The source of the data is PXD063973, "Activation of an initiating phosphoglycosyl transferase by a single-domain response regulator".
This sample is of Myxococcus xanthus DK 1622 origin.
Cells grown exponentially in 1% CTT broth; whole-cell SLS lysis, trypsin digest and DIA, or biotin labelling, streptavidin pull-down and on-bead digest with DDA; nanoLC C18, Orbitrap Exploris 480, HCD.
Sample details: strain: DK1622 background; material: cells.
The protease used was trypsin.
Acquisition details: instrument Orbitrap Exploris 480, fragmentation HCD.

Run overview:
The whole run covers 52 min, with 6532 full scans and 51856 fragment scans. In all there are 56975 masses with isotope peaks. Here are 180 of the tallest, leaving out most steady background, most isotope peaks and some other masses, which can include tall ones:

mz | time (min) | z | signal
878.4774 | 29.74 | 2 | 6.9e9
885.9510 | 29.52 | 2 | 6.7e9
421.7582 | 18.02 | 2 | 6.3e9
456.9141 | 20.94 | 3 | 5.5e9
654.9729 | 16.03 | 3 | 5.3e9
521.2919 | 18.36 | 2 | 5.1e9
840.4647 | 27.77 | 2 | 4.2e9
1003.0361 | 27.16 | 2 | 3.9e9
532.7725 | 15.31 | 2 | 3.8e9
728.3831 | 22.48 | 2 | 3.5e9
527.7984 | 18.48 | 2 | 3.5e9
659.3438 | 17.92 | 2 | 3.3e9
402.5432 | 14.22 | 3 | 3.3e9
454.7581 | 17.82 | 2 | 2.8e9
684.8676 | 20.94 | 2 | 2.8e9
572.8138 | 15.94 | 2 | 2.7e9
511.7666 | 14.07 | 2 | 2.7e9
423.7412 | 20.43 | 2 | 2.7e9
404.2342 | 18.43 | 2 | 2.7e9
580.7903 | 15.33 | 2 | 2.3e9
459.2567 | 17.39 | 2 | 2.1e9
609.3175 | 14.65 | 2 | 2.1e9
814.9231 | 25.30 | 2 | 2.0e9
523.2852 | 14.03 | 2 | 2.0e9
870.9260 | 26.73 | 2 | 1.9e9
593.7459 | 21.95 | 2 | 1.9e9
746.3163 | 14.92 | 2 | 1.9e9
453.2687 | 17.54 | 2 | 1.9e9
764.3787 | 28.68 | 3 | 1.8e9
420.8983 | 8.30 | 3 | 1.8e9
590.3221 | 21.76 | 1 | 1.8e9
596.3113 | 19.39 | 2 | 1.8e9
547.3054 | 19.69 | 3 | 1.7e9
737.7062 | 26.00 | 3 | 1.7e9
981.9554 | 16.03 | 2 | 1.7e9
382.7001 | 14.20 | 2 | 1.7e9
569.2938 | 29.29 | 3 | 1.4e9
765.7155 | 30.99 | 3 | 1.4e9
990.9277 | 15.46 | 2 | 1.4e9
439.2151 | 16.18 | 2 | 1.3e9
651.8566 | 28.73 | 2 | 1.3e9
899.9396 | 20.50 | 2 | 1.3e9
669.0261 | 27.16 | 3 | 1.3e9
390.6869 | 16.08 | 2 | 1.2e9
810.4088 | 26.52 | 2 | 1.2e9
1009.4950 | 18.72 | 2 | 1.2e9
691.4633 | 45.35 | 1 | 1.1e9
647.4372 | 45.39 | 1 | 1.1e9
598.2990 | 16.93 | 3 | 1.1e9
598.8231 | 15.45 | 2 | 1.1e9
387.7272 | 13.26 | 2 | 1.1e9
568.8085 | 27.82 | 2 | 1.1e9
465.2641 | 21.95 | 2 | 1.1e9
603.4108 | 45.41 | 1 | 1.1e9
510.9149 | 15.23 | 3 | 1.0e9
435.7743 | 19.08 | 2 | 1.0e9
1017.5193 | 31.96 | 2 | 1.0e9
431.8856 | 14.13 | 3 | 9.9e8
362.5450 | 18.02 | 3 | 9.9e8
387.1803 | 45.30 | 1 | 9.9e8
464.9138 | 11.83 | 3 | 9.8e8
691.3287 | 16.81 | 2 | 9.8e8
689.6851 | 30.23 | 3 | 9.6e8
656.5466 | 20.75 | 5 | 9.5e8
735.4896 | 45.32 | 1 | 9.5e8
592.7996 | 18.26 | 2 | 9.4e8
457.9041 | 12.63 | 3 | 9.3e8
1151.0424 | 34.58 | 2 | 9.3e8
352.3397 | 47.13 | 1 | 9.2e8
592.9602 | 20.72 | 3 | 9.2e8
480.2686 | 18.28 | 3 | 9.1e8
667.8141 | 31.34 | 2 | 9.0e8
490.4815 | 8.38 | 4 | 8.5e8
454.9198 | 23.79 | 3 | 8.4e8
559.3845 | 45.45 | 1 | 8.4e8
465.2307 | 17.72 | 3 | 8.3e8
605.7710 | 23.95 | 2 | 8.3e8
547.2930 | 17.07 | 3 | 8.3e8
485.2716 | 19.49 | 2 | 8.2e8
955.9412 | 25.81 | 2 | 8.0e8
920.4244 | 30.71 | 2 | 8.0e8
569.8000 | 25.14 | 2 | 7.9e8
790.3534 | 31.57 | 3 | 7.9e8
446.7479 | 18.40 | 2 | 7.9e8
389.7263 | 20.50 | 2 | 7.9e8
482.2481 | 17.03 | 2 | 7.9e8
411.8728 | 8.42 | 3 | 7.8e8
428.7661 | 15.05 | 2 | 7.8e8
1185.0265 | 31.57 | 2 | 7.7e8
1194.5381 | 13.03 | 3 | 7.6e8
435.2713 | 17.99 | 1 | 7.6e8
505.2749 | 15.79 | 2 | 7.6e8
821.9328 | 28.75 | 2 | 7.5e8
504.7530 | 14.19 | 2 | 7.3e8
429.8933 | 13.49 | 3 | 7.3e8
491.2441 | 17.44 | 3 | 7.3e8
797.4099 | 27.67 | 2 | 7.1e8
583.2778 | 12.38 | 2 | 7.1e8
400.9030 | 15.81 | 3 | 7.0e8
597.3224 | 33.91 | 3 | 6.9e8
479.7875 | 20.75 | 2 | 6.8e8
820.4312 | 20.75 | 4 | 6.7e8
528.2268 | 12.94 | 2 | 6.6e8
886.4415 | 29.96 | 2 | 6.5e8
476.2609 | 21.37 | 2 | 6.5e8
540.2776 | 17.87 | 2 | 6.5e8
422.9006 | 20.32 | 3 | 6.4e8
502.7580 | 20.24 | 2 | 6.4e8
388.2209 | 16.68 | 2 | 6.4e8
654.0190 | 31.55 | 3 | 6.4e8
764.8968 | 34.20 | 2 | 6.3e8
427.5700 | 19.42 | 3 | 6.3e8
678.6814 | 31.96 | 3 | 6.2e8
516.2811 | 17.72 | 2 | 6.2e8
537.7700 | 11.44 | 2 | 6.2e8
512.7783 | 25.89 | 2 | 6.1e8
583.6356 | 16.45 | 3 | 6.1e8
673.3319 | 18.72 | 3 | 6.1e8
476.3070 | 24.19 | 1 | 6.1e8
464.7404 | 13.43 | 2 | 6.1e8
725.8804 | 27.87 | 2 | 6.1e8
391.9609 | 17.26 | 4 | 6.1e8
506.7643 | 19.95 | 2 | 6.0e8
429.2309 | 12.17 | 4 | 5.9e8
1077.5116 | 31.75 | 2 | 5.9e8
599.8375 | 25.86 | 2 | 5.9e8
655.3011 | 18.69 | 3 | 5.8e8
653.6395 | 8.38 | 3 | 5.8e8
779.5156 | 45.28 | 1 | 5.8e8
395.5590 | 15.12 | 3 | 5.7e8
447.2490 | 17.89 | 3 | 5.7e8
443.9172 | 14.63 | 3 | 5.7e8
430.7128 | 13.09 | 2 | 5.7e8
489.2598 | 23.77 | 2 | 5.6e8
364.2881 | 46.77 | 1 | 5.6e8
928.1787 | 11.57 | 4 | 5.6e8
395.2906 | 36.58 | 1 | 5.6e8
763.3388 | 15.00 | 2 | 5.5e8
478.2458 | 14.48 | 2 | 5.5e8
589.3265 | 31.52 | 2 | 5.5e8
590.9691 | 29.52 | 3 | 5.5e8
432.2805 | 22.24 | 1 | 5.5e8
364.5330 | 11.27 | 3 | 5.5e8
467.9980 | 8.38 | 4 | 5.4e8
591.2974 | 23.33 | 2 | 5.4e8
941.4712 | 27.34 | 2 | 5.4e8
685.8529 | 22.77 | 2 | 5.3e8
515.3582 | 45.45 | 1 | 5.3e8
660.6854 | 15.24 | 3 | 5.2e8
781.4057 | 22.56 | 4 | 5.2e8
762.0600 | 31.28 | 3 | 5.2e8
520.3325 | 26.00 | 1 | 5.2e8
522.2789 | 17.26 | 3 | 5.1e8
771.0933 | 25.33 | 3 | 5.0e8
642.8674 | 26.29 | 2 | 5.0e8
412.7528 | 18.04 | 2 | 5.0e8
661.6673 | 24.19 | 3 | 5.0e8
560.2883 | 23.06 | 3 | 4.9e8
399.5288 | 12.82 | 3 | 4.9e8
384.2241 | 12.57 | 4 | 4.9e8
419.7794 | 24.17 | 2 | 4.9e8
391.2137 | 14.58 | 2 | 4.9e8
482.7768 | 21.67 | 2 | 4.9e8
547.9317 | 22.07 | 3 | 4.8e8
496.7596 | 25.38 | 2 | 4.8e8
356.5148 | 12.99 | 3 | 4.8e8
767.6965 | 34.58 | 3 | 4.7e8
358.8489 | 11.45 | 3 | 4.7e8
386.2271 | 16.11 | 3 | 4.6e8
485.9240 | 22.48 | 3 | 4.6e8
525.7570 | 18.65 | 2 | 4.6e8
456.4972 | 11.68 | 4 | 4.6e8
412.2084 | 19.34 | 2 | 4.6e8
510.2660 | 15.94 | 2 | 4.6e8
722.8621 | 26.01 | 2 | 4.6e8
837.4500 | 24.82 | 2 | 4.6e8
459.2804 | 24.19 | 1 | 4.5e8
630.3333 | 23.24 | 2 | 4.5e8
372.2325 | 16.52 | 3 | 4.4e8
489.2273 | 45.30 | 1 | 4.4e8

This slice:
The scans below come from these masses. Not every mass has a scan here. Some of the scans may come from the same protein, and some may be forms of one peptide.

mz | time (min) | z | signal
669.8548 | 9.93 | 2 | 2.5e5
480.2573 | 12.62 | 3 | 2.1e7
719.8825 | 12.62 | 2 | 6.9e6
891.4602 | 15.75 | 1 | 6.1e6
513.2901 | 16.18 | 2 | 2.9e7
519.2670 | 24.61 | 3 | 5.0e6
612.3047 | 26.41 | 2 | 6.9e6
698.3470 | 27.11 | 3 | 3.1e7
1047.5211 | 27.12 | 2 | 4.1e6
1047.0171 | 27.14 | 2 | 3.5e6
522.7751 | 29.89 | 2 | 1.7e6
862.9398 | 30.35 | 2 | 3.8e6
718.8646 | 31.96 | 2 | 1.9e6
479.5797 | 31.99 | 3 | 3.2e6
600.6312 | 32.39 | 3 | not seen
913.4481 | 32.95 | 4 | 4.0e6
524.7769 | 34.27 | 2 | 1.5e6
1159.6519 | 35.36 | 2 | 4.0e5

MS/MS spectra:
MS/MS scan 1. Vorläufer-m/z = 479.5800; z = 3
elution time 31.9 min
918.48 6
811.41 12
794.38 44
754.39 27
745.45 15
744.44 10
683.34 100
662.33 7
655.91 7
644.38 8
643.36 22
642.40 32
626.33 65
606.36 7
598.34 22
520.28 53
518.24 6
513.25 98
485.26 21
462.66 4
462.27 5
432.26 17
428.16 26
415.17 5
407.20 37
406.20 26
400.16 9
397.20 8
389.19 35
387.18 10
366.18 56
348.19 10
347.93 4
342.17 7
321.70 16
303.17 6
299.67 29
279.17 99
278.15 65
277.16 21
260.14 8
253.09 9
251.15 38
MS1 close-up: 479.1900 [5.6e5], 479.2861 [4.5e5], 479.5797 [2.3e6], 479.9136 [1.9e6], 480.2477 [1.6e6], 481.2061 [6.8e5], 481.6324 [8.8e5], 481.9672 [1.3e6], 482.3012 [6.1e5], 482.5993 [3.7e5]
Matched peaks:
- y2, 278.15
- y3, 407.20
- y4, 520.28
- y5, 683.34
- y5^2, 342.17
- y6, 811.41
- y10^2, 662.33
- b2, 251.15
- b3, 366.18
- b4, 513.25
- b5, 626.33
- b6, 754.39
- y2-H2O, 260.14
- y3-H2O, 389.19
- y6-NH3, 794.38
- y6-H2O^2, 397.20
- a5, 598.34
- HD internal, 253.09
- YL internal, 277.16
- HDF internal, 400.16
- YLE internal, 406.20
Top hit: LHDFLQYLEMK, probability 99%

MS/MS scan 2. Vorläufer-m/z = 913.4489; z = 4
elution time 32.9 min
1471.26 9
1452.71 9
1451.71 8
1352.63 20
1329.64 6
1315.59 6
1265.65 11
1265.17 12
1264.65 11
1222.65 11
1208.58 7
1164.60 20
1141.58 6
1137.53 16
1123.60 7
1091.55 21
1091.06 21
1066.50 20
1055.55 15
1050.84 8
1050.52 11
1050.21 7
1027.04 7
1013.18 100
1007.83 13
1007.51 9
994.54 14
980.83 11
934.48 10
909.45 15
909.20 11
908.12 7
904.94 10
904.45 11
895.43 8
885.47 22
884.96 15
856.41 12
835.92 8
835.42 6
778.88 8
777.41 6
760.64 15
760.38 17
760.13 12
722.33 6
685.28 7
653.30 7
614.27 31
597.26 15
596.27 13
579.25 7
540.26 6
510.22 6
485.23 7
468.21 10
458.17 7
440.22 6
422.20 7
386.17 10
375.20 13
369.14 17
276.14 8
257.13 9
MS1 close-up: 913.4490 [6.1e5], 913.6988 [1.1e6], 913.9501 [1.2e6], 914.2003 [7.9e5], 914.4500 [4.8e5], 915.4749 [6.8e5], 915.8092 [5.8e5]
Matched peaks:
- y8, 856.41
- y12, 1315.59
- y13^2, 722.33
- y14^2, 778.88
- y15^2, 835.42
- y16^2, 884.96
- y17^2, 934.48
- y19^2, 1055.55
- y20^2, 1091.06
- y21^2, 1164.60
- y23^2, 1264.65
- y27^3, 980.83
- y28^3, 1013.18
- b3, 257.13
- b4, 386.17
- b5, 485.23
- b6, 614.27
- b4-NH3, 369.14
- b5-NH3, 468.21
- b6-H2O, 596.27
- b6-NH3, 597.26
- precursor-NH3^4, 909.20
- PPDAE internal, 510.22
- y15^2 13C, 835.92
- y16^2 13C, 885.47
- precursor-NH3^4 13C, 909.45
Top hit: QGAEVEPPDAESLFANQVVLLKDETNPSHTAMGR, probability 90%

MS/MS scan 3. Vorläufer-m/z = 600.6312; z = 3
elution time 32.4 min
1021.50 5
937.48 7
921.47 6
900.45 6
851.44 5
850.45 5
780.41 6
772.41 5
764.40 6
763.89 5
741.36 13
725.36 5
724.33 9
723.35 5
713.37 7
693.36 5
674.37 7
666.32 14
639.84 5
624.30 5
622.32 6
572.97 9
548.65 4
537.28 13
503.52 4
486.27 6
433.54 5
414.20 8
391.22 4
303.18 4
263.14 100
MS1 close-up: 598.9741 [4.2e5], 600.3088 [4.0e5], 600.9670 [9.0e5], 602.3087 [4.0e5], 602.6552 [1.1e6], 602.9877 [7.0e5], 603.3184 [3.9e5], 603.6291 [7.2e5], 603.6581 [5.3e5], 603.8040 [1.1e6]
Matched peaks: none
Top hit: no peptide assigned

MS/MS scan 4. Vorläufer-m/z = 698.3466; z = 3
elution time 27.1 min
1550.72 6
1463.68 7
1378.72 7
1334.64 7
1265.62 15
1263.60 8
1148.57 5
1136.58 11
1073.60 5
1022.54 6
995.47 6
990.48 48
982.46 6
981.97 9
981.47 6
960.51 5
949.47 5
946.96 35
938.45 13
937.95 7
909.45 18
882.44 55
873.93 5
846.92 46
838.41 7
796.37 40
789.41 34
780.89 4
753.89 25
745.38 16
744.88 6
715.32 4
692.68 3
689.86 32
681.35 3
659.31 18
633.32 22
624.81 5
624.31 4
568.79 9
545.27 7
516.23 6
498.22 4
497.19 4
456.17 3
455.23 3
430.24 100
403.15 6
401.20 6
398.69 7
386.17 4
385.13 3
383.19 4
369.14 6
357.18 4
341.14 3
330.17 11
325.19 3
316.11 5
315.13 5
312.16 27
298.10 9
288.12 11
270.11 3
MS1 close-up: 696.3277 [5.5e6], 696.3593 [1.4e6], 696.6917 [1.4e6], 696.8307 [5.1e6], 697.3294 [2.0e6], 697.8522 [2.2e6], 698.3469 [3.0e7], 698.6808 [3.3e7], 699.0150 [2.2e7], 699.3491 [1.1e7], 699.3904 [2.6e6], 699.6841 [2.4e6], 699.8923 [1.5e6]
Matched peaks:
- y4, 430.24
- y5, 545.27
- y6, 659.31
- y7, 796.37
- y7^2, 398.69
- y8, 909.45
- y8^2, 455.23
- y9, 1022.54
- y10, 1136.58
- y10^2, 568.79
- y11, 1265.62
- y11^2, 633.32
- y12, 1378.72
- y12^2, 689.86
- y13^2, 753.89
- y14^2, 789.41
- y15^2, 846.92
- y16^2, 882.44
- y17^2, 946.96
- y18^2, 990.48
- b3, 330.17
- b4, 401.20
- b5, 516.23
- b7, 715.32
- y11-H2O^2, 624.31
- y12-NH3^2, 681.35
- y13-H2O^2, 744.88
- y13-NH3^2, 745.38
- y14-NH3^2, 780.89
- y15-NH3^2, 838.41
- y16-NH3^2, 873.93
- y17-H2O^2, 937.95
- y17-NH3^2, 938.45
- y18-H2O^2, 981.47
- y18-NH3^2, 981.97
- b3-H2O, 312.16
- b4-H2O, 383.19
- b5-H2O, 498.22
- SEA-H2O internal, 270.11
- SEA internal, 288.12
- EAD-H2O internal, 298.10
- DAQ internal, 315.13
- EAD internal, 316.11
- IEN internal, 357.18
- ADAQ internal, 386.17
- SEAD internal, 403.15
- y11-H2O^2 13C, 624.81
Top hit: LSEADAQIENLLHNDPASR, probability 99%

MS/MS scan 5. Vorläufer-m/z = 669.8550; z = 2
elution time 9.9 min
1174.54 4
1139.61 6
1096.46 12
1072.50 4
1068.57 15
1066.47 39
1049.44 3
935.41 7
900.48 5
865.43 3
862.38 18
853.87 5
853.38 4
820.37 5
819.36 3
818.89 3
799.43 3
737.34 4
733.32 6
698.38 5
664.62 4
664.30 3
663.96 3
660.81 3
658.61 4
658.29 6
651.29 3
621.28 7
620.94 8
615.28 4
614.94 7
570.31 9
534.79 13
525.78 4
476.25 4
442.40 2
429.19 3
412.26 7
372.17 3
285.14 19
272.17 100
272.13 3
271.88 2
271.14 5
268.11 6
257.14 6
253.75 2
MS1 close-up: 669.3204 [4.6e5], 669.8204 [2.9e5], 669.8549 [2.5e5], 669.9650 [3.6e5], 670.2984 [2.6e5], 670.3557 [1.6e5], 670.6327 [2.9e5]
Matched peaks:
- y4, 412.26
- y8, 698.38
- y9, 799.43
- y10, 900.48
- y12, 1068.57
- y12^2, 534.79
- y13, 1139.61
- y13^2, 570.31
- b3, 271.14
- y12-H2O^2, 525.78
Top hit: AQAPATTGAASPPAK, probability 90%

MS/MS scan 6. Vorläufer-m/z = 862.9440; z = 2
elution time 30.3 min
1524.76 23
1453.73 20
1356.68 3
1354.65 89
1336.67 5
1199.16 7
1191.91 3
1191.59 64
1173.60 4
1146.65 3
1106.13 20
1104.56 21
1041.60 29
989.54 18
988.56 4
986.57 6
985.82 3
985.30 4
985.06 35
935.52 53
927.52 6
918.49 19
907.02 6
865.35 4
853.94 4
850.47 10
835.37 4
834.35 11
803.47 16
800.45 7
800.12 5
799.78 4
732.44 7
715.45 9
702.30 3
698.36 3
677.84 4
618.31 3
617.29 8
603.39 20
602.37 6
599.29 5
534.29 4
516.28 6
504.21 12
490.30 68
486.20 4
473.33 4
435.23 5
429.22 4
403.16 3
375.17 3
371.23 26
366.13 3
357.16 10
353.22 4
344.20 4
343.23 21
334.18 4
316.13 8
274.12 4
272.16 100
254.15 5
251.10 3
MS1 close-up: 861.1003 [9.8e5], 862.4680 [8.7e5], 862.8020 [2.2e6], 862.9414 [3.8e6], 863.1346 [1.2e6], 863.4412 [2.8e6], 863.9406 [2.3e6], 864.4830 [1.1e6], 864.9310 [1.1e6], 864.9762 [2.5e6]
Matched peaks:
- y4, 490.30
- y5, 603.39
- y6, 732.44
- y7, 803.47
- y8, 918.49
- y9, 989.54
- y10, 1104.56
- y11, 1191.59
- y12, 1354.65
- y13, 1453.73
- y14, 1524.76
- b3, 272.16
- b4, 371.23
- b5, 534.29
- b3-H2O, 254.15
- b4-H2O, 353.22
- b5-H2O, 516.28
- a4, 343.23
- precursor-H2O^2, 853.94
- YS internal, 251.10
- AVY internal, 334.18
- PFV internal, 344.20
- YSD internal, 366.13
Top hit: TVAVYSDADAELPFVK, probability 99%
Probably mixed in: TSWELVGIRPTQAGTC(cam)IIEAVKR, charge 3, m/z 862.47; its peaks: b3 375.17, b4 504.21, y5 602.37, b5 617.29, y6 715.45, y8 988.56

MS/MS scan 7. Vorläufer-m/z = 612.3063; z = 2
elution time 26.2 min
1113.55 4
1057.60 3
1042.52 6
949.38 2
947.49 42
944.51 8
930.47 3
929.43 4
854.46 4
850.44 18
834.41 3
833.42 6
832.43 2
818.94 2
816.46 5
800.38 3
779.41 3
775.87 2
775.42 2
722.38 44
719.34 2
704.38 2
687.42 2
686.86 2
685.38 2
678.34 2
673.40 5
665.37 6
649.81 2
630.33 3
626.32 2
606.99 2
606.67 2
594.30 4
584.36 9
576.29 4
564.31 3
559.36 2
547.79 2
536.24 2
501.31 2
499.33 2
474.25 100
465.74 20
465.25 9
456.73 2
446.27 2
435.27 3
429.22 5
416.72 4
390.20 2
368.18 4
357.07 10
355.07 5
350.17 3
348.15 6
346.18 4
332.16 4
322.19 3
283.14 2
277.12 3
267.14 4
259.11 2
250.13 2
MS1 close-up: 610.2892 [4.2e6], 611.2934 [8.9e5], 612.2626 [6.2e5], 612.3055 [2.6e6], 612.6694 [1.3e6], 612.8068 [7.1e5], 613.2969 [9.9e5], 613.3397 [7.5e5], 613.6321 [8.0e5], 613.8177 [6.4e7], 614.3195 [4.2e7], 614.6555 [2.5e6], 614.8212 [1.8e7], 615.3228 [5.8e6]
Matched peaks:
- y2, 322.19
- y3, 435.27
- y4, 564.31
- y5, 665.37
- y6, 722.38
- y7, 850.44
- y8, 947.49
- y8^2, 474.25
- y9^2, 547.79
- b2, 277.12
- y6-H2O, 704.38
- y7-H2O, 832.43
- y7-H2O^2, 416.72
- y8-NH3, 930.47
- y8-H2O^2, 465.25
- y8-NH3^2, 465.74
- b2-H2O, 259.11
- a3, 346.18
- PQG internal, 283.14
- ELF internal, 390.20
- PQGTEL internal, 626.32
Top hit: EFPQGTELFR, probability 99%

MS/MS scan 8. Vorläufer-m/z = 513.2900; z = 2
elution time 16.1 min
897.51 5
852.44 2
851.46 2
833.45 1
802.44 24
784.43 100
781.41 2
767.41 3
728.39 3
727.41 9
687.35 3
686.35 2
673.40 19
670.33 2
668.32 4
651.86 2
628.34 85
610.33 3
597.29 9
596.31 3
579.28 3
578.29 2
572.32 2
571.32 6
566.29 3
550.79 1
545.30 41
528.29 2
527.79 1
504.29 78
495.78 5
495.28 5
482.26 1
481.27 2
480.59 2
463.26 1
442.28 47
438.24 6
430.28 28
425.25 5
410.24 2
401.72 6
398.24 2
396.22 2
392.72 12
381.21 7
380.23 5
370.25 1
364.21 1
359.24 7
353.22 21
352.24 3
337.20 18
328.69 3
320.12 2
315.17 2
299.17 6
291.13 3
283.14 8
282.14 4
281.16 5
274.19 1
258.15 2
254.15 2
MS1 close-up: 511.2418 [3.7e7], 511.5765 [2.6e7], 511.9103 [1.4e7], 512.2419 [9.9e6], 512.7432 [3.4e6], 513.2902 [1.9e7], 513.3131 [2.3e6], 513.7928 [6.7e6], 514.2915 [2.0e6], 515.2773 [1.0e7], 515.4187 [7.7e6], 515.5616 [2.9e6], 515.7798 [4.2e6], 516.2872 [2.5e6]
Matched peaks:
- y2, 274.19
- y4, 442.28
- y5, 571.32
- y6, 628.34
- y7, 727.41
- y7^2, 364.21
- y8, 784.43
- y8^2, 392.72
- y9, 897.51
- b3, 299.17
- b4, 398.24
- b9, 851.46
- y4-NH3, 425.25
- y6-H2O, 610.33
- y8-NH3, 767.41
- b3-H2O, 281.16
- b3-NH3, 282.14
- b4-H2O, 380.23
- b4-NH3, 381.21
- b5-NH3, 438.24
- b6-H2O, 566.29
- b9-H2O, 833.45
- a4, 370.25
- precursor-H2O^2, 504.29
Top hit: QIGVGEPAVR, probability 99%

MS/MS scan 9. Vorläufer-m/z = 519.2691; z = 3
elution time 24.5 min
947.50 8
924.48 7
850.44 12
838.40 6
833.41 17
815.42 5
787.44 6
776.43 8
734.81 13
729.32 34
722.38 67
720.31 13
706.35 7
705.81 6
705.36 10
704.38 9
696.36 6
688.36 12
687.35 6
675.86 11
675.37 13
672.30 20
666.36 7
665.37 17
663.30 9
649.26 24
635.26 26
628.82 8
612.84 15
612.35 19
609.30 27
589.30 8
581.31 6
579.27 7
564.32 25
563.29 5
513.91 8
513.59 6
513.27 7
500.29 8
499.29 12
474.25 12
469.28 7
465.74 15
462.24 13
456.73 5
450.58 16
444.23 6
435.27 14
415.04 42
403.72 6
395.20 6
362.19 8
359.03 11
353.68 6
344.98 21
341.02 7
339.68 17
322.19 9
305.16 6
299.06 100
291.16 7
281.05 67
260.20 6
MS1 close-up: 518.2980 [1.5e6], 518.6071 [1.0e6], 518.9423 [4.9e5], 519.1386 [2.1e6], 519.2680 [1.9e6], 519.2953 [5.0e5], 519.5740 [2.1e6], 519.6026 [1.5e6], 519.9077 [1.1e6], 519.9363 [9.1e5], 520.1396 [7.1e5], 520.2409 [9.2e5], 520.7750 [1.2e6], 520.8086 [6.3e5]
Relative to scan 7, this peptide measures about 332.19 Da heavier. Recurring here: that scan's y2, y3, y4, y5, y6, y7, y8 and y8^2. Shifted by that mass: scan 7's b2 to 609.30 (b5 here).
Matched peaks:
- y2, 322.19
- y3, 435.27
- y4, 564.32
- y5, 665.37
- y6, 722.38
- y7, 850.44
- y8, 947.50
- y8^2, 474.25
- b4, 462.24
- b5, 609.30
- b5^2, 305.16
- b6, 706.35
- b6^2, 353.68
- y6-H2O, 704.38
- y6-NH3, 705.36
- y7-NH3, 833.41
- y8-NH3^2, 465.74
- y12-NH3^2, 696.36
- b4-H2O, 444.23
- a5, 581.31
- precursor-H2O^3, 513.27
- precursor-NH3^3, 513.59
Top hit: FGKEFPQGTELFR, probability 99%

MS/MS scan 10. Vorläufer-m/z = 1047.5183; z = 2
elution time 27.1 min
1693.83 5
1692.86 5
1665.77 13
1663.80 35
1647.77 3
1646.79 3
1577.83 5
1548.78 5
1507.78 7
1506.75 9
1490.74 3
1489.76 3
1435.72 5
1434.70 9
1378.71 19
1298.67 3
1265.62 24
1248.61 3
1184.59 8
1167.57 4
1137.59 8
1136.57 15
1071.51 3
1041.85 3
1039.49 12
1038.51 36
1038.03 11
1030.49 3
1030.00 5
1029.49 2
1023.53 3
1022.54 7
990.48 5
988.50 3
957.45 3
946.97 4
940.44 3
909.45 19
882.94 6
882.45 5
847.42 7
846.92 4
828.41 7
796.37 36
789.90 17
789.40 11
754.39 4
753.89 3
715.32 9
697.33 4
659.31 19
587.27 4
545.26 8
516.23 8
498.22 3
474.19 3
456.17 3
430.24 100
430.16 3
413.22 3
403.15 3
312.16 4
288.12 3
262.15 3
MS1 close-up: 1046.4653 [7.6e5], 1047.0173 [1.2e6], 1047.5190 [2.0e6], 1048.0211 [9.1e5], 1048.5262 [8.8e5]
Matched peaks:
- y2, 262.15
- y4, 430.24
- y5, 545.26
- y6, 659.31
- y7, 796.37
- y8, 909.45
- y9, 1022.54
- y10, 1136.57
- y11, 1265.62
- y12, 1378.71
- y13, 1506.75
- y13^2, 753.89
- y14, 1577.83
- y14^2, 789.40
- y15, 1692.86
- y15^2, 846.92
- y16^2, 882.45
- y17^2, 946.97
- y18^2, 990.48
- b5, 516.23
- b6, 587.27
- b7, 715.32
- b8, 828.41
- b9, 957.45
- b10, 1071.51
- b11, 1184.59
- b13, 1434.70
- b14, 1548.78
- b15, 1663.80
- y4-NH3, 413.22
- y11-NH3, 1248.61
- y13-NH3, 1489.76
- b3-H2O, 312.16
- b5-H2O, 498.22
- b7-H2O, 697.33
- b9-NH3, 940.44
- b11-NH3, 1167.57
- b15-NH3, 1646.79
- precursor-H2O^2, 1038.03
- precursor-NH3^2, 1038.51
- SEA internal, 288.12
- SEAD internal, 403.15
- y14^2 13C, 789.90
- y15^2 13C, 847.42
- y16^2 13C, 882.94
Top hit: LSEADAQIENLLHNDPASR with an M+1 precursor, probability 99%

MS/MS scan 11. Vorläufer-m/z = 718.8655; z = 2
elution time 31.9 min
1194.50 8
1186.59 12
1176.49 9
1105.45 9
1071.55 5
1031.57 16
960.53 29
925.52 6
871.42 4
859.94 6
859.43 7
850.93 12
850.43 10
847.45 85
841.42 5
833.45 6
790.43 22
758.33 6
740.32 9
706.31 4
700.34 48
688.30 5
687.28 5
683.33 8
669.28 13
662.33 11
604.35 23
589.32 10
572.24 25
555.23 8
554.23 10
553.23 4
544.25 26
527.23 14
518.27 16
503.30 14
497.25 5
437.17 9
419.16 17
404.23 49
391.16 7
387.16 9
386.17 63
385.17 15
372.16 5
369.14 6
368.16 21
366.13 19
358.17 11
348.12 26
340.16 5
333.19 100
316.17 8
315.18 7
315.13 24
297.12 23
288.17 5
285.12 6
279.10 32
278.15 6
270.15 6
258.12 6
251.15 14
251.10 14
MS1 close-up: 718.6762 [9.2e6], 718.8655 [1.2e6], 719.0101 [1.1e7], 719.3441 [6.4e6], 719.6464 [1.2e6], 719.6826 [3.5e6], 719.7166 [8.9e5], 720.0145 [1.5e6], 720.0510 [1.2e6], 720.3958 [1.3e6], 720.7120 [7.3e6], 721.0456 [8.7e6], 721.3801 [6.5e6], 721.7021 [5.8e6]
Same neutral mass as scan 1, at another charge and at about the same time. Recurring here: that scan's b2, y2 and y10^2.
Matched peaks:
- y2, 278.15
- y8, 1071.55
- y9, 1186.59
- y10^2, 662.33
- b2, 251.15
Top hit: LHDFLQYLEMK, probability 90%
Probably mixed in: YDSAPATDGSGTALGWTVAWK, charge 3, m/z 718.68; its peaks: b2 279.10, y2 333.19, b3 366.13, y3 404.23, b4 437.17, y4 503.30, y5 604.35, b7 706.31, y6 790.43, y7 847.45, y8 960.53, y9 1031.57, b13 1194.50

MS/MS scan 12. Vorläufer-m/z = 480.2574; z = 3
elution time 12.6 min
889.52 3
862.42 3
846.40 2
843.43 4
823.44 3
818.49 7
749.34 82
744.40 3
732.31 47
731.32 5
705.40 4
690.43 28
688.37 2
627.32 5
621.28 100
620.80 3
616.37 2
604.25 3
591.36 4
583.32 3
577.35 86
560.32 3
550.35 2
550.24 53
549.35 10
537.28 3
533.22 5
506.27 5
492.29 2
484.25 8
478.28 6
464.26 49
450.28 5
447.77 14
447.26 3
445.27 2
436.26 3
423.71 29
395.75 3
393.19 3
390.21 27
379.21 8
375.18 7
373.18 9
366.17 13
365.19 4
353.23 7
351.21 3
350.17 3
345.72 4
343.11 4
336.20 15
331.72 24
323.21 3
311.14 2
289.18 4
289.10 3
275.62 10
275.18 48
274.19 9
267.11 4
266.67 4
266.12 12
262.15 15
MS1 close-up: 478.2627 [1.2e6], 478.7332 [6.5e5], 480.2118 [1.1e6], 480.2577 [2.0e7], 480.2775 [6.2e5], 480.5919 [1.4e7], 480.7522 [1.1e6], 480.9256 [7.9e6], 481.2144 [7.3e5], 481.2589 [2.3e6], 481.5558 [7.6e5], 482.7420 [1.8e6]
Matched peaks:
- y2, 262.15
- y3, 390.21
- y4, 550.24
- y4^2, 275.62
- y5, 621.28
- y5^2, 311.14
- y6, 749.34
- y7, 862.42
- b3, 336.20
- b4, 464.26
- b5, 577.35
- b5^2, 289.18
- b6, 690.43
- b6^2, 345.72
- b7, 818.49
- b8, 889.52
- b8^2, 445.27
- y3-NH3, 373.18
- y4-NH3^2, 267.11
- y5-NH3, 604.25
- y6-H2O, 731.32
- y6-NH3, 732.31
- y6-H2O^2, 366.17
- b5-NH3, 560.32
- b8-H2O^2, 436.26
- a5, 549.35
- HQ internal, 266.12
- C(cam)Q internal, 289.10
- VHQ internal, 365.19
- HQI internal, 379.21
- VHQI internal, 478.28
- HQII internal, 492.29
Top hit: VVHQIIQAC(cam)QSR, probability 99%

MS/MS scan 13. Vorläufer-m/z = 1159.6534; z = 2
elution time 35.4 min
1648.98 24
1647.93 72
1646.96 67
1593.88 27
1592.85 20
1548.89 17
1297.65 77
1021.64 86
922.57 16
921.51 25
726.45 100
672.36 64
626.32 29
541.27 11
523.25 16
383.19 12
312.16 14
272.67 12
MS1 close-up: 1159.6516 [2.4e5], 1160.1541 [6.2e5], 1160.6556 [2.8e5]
Matched peaks:
- y7, 672.36
- y14, 1297.65
- y17, 1592.85
- b8, 726.45
- b10, 922.57
- b11, 1021.64
- b18, 1646.96
- b20-NH3^2, 921.51
- VPD internal, 312.16
- PDVA internal, 383.19
Top hit: KLVSAAGVPVVPGSEGVVPDVASAL, probability 60%

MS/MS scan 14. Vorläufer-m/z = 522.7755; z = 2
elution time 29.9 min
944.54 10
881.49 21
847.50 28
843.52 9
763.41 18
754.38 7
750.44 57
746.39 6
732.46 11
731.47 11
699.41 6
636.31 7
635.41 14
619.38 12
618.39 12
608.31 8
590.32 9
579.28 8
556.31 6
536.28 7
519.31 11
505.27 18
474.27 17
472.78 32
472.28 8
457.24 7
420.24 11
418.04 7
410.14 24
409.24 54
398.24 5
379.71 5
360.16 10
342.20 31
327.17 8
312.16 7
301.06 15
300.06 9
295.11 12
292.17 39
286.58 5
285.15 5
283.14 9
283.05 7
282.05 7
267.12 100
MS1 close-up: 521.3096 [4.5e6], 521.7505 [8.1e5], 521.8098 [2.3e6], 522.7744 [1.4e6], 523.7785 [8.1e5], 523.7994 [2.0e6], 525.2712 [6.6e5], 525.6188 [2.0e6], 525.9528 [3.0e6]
Matched peaks:
- y3, 409.24
- y5, 635.41
- y6, 750.44
- y7, 881.49
- b2, 295.11
- b3, 410.14
- b5, 636.31
- y5-NH3, 618.39
- a2, 267.12
- a5, 608.31
- YK internal, 292.17
- DLL internal, 342.20
- MDL internal, 360.16
Top hit: YMDLLYKV, probability 99%

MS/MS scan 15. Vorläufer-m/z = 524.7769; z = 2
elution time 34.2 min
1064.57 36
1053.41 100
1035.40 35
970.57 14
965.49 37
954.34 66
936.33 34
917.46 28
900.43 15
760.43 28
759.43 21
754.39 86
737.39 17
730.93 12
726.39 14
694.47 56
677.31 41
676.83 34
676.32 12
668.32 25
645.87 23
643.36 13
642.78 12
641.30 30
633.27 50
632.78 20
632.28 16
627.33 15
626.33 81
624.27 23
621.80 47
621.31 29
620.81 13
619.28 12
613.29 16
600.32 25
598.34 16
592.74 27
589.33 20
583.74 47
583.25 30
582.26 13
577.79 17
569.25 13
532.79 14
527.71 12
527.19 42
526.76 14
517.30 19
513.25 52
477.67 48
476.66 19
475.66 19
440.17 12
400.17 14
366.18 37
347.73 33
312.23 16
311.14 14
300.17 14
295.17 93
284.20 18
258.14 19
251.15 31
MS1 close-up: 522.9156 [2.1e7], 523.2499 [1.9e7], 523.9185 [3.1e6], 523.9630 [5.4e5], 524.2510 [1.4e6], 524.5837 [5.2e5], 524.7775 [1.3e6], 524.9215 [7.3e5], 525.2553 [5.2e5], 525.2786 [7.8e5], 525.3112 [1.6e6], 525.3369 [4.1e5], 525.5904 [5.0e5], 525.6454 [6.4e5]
Against scan 1, this peptide measures about 388.18 Da lighter. Shared peaks include that scan's b2, b3, b4, b5 and b6. Moved by the same mass: that scan's y5 to 295.17 (y2 here).
Matched peaks:
- y2, 295.17
- b2, 251.15
- b3, 366.18
- b4, 513.25
- b5, 626.33
- b6, 754.39
- b7, 917.46
- b7-NH3, 900.43
- a5, 598.34
- a6, 726.39
- HDF internal, 400.17
Top hit: LHDFLQYL, probability 98%

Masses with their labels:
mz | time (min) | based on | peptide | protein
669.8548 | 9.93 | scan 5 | AQAPATTGAASPPAK | Lipoprotein (Q1D2Z8)
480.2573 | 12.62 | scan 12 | VVHQIIQAC(cam)QSR | Cyclic nucleotide-binding domain protein (Q1D8V4)
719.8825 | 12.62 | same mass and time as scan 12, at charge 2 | VVHQIIQAC(cam)QSR | Cyclic nucleotide-binding domain protein (Q1D8V4)
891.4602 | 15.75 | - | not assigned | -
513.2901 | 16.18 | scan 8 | QIGVGEPAVR | Cyclic nucleotide-binding domain protein (Q1D8V4)
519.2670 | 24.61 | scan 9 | FGKEFPQGTELFR | Cyclic nucleotide-binding domain protein (Q1D8V4)
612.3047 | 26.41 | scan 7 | EFPQGTELFR | Cyclic nucleotide-binding domain protein (Q1D8V4)
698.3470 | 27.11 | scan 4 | LSEADAQIENLLHNDPASR | Cyclic nucleotide-binding domain protein (Q1D8V4)
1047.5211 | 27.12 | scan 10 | LSEADAQIENLLHNDPASR with an M+1 precursor | Cyclic nucleotide-binding domain protein (Q1D8V4)
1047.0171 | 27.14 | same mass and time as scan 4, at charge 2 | LSEADAQIENLLHNDPASR | Cyclic nucleotide-binding domain protein (Q1D8V4)
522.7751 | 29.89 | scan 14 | YMDLLYKV | Sphingosine-1-phosphate lyase (Q1D8D2)
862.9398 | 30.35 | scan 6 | TVAVYSDADAELPFVK | Biotin carboxylase (Q1A7N2)
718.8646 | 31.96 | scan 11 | LHDFLQYLEMK | Cyclic nucleotide-binding domain protein (Q1D8V4)
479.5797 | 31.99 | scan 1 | LHDFLQYLEMK | Cyclic nucleotide-binding domain protein (Q1D8V4)
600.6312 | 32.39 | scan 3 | not assigned | -
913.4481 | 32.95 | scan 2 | QGAEVEPPDAESLFANQVVLLKDETNPSHTAMGR | PhoH family protein (Q1D7I4)
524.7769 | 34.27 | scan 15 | LHDFLQYL | Cyclic nucleotide-binding domain protein (Q1D8V4)
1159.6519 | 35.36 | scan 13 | KLVSAAGVPVVPGSEGVVPDVASAL (uncertain) | Biotin carboxylase (Q1A7N2), if the peptide is right

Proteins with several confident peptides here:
- Scans 1, 4, 7, 8, 9, 10, 11, 12 and 15: 7 peptides of Cyclic nucleotide-binding domain protein (MXAN_2702, Q1D8V4). These scans cover residues 11-23, 114-144, 164-173 and 200-210 of its 216 residues.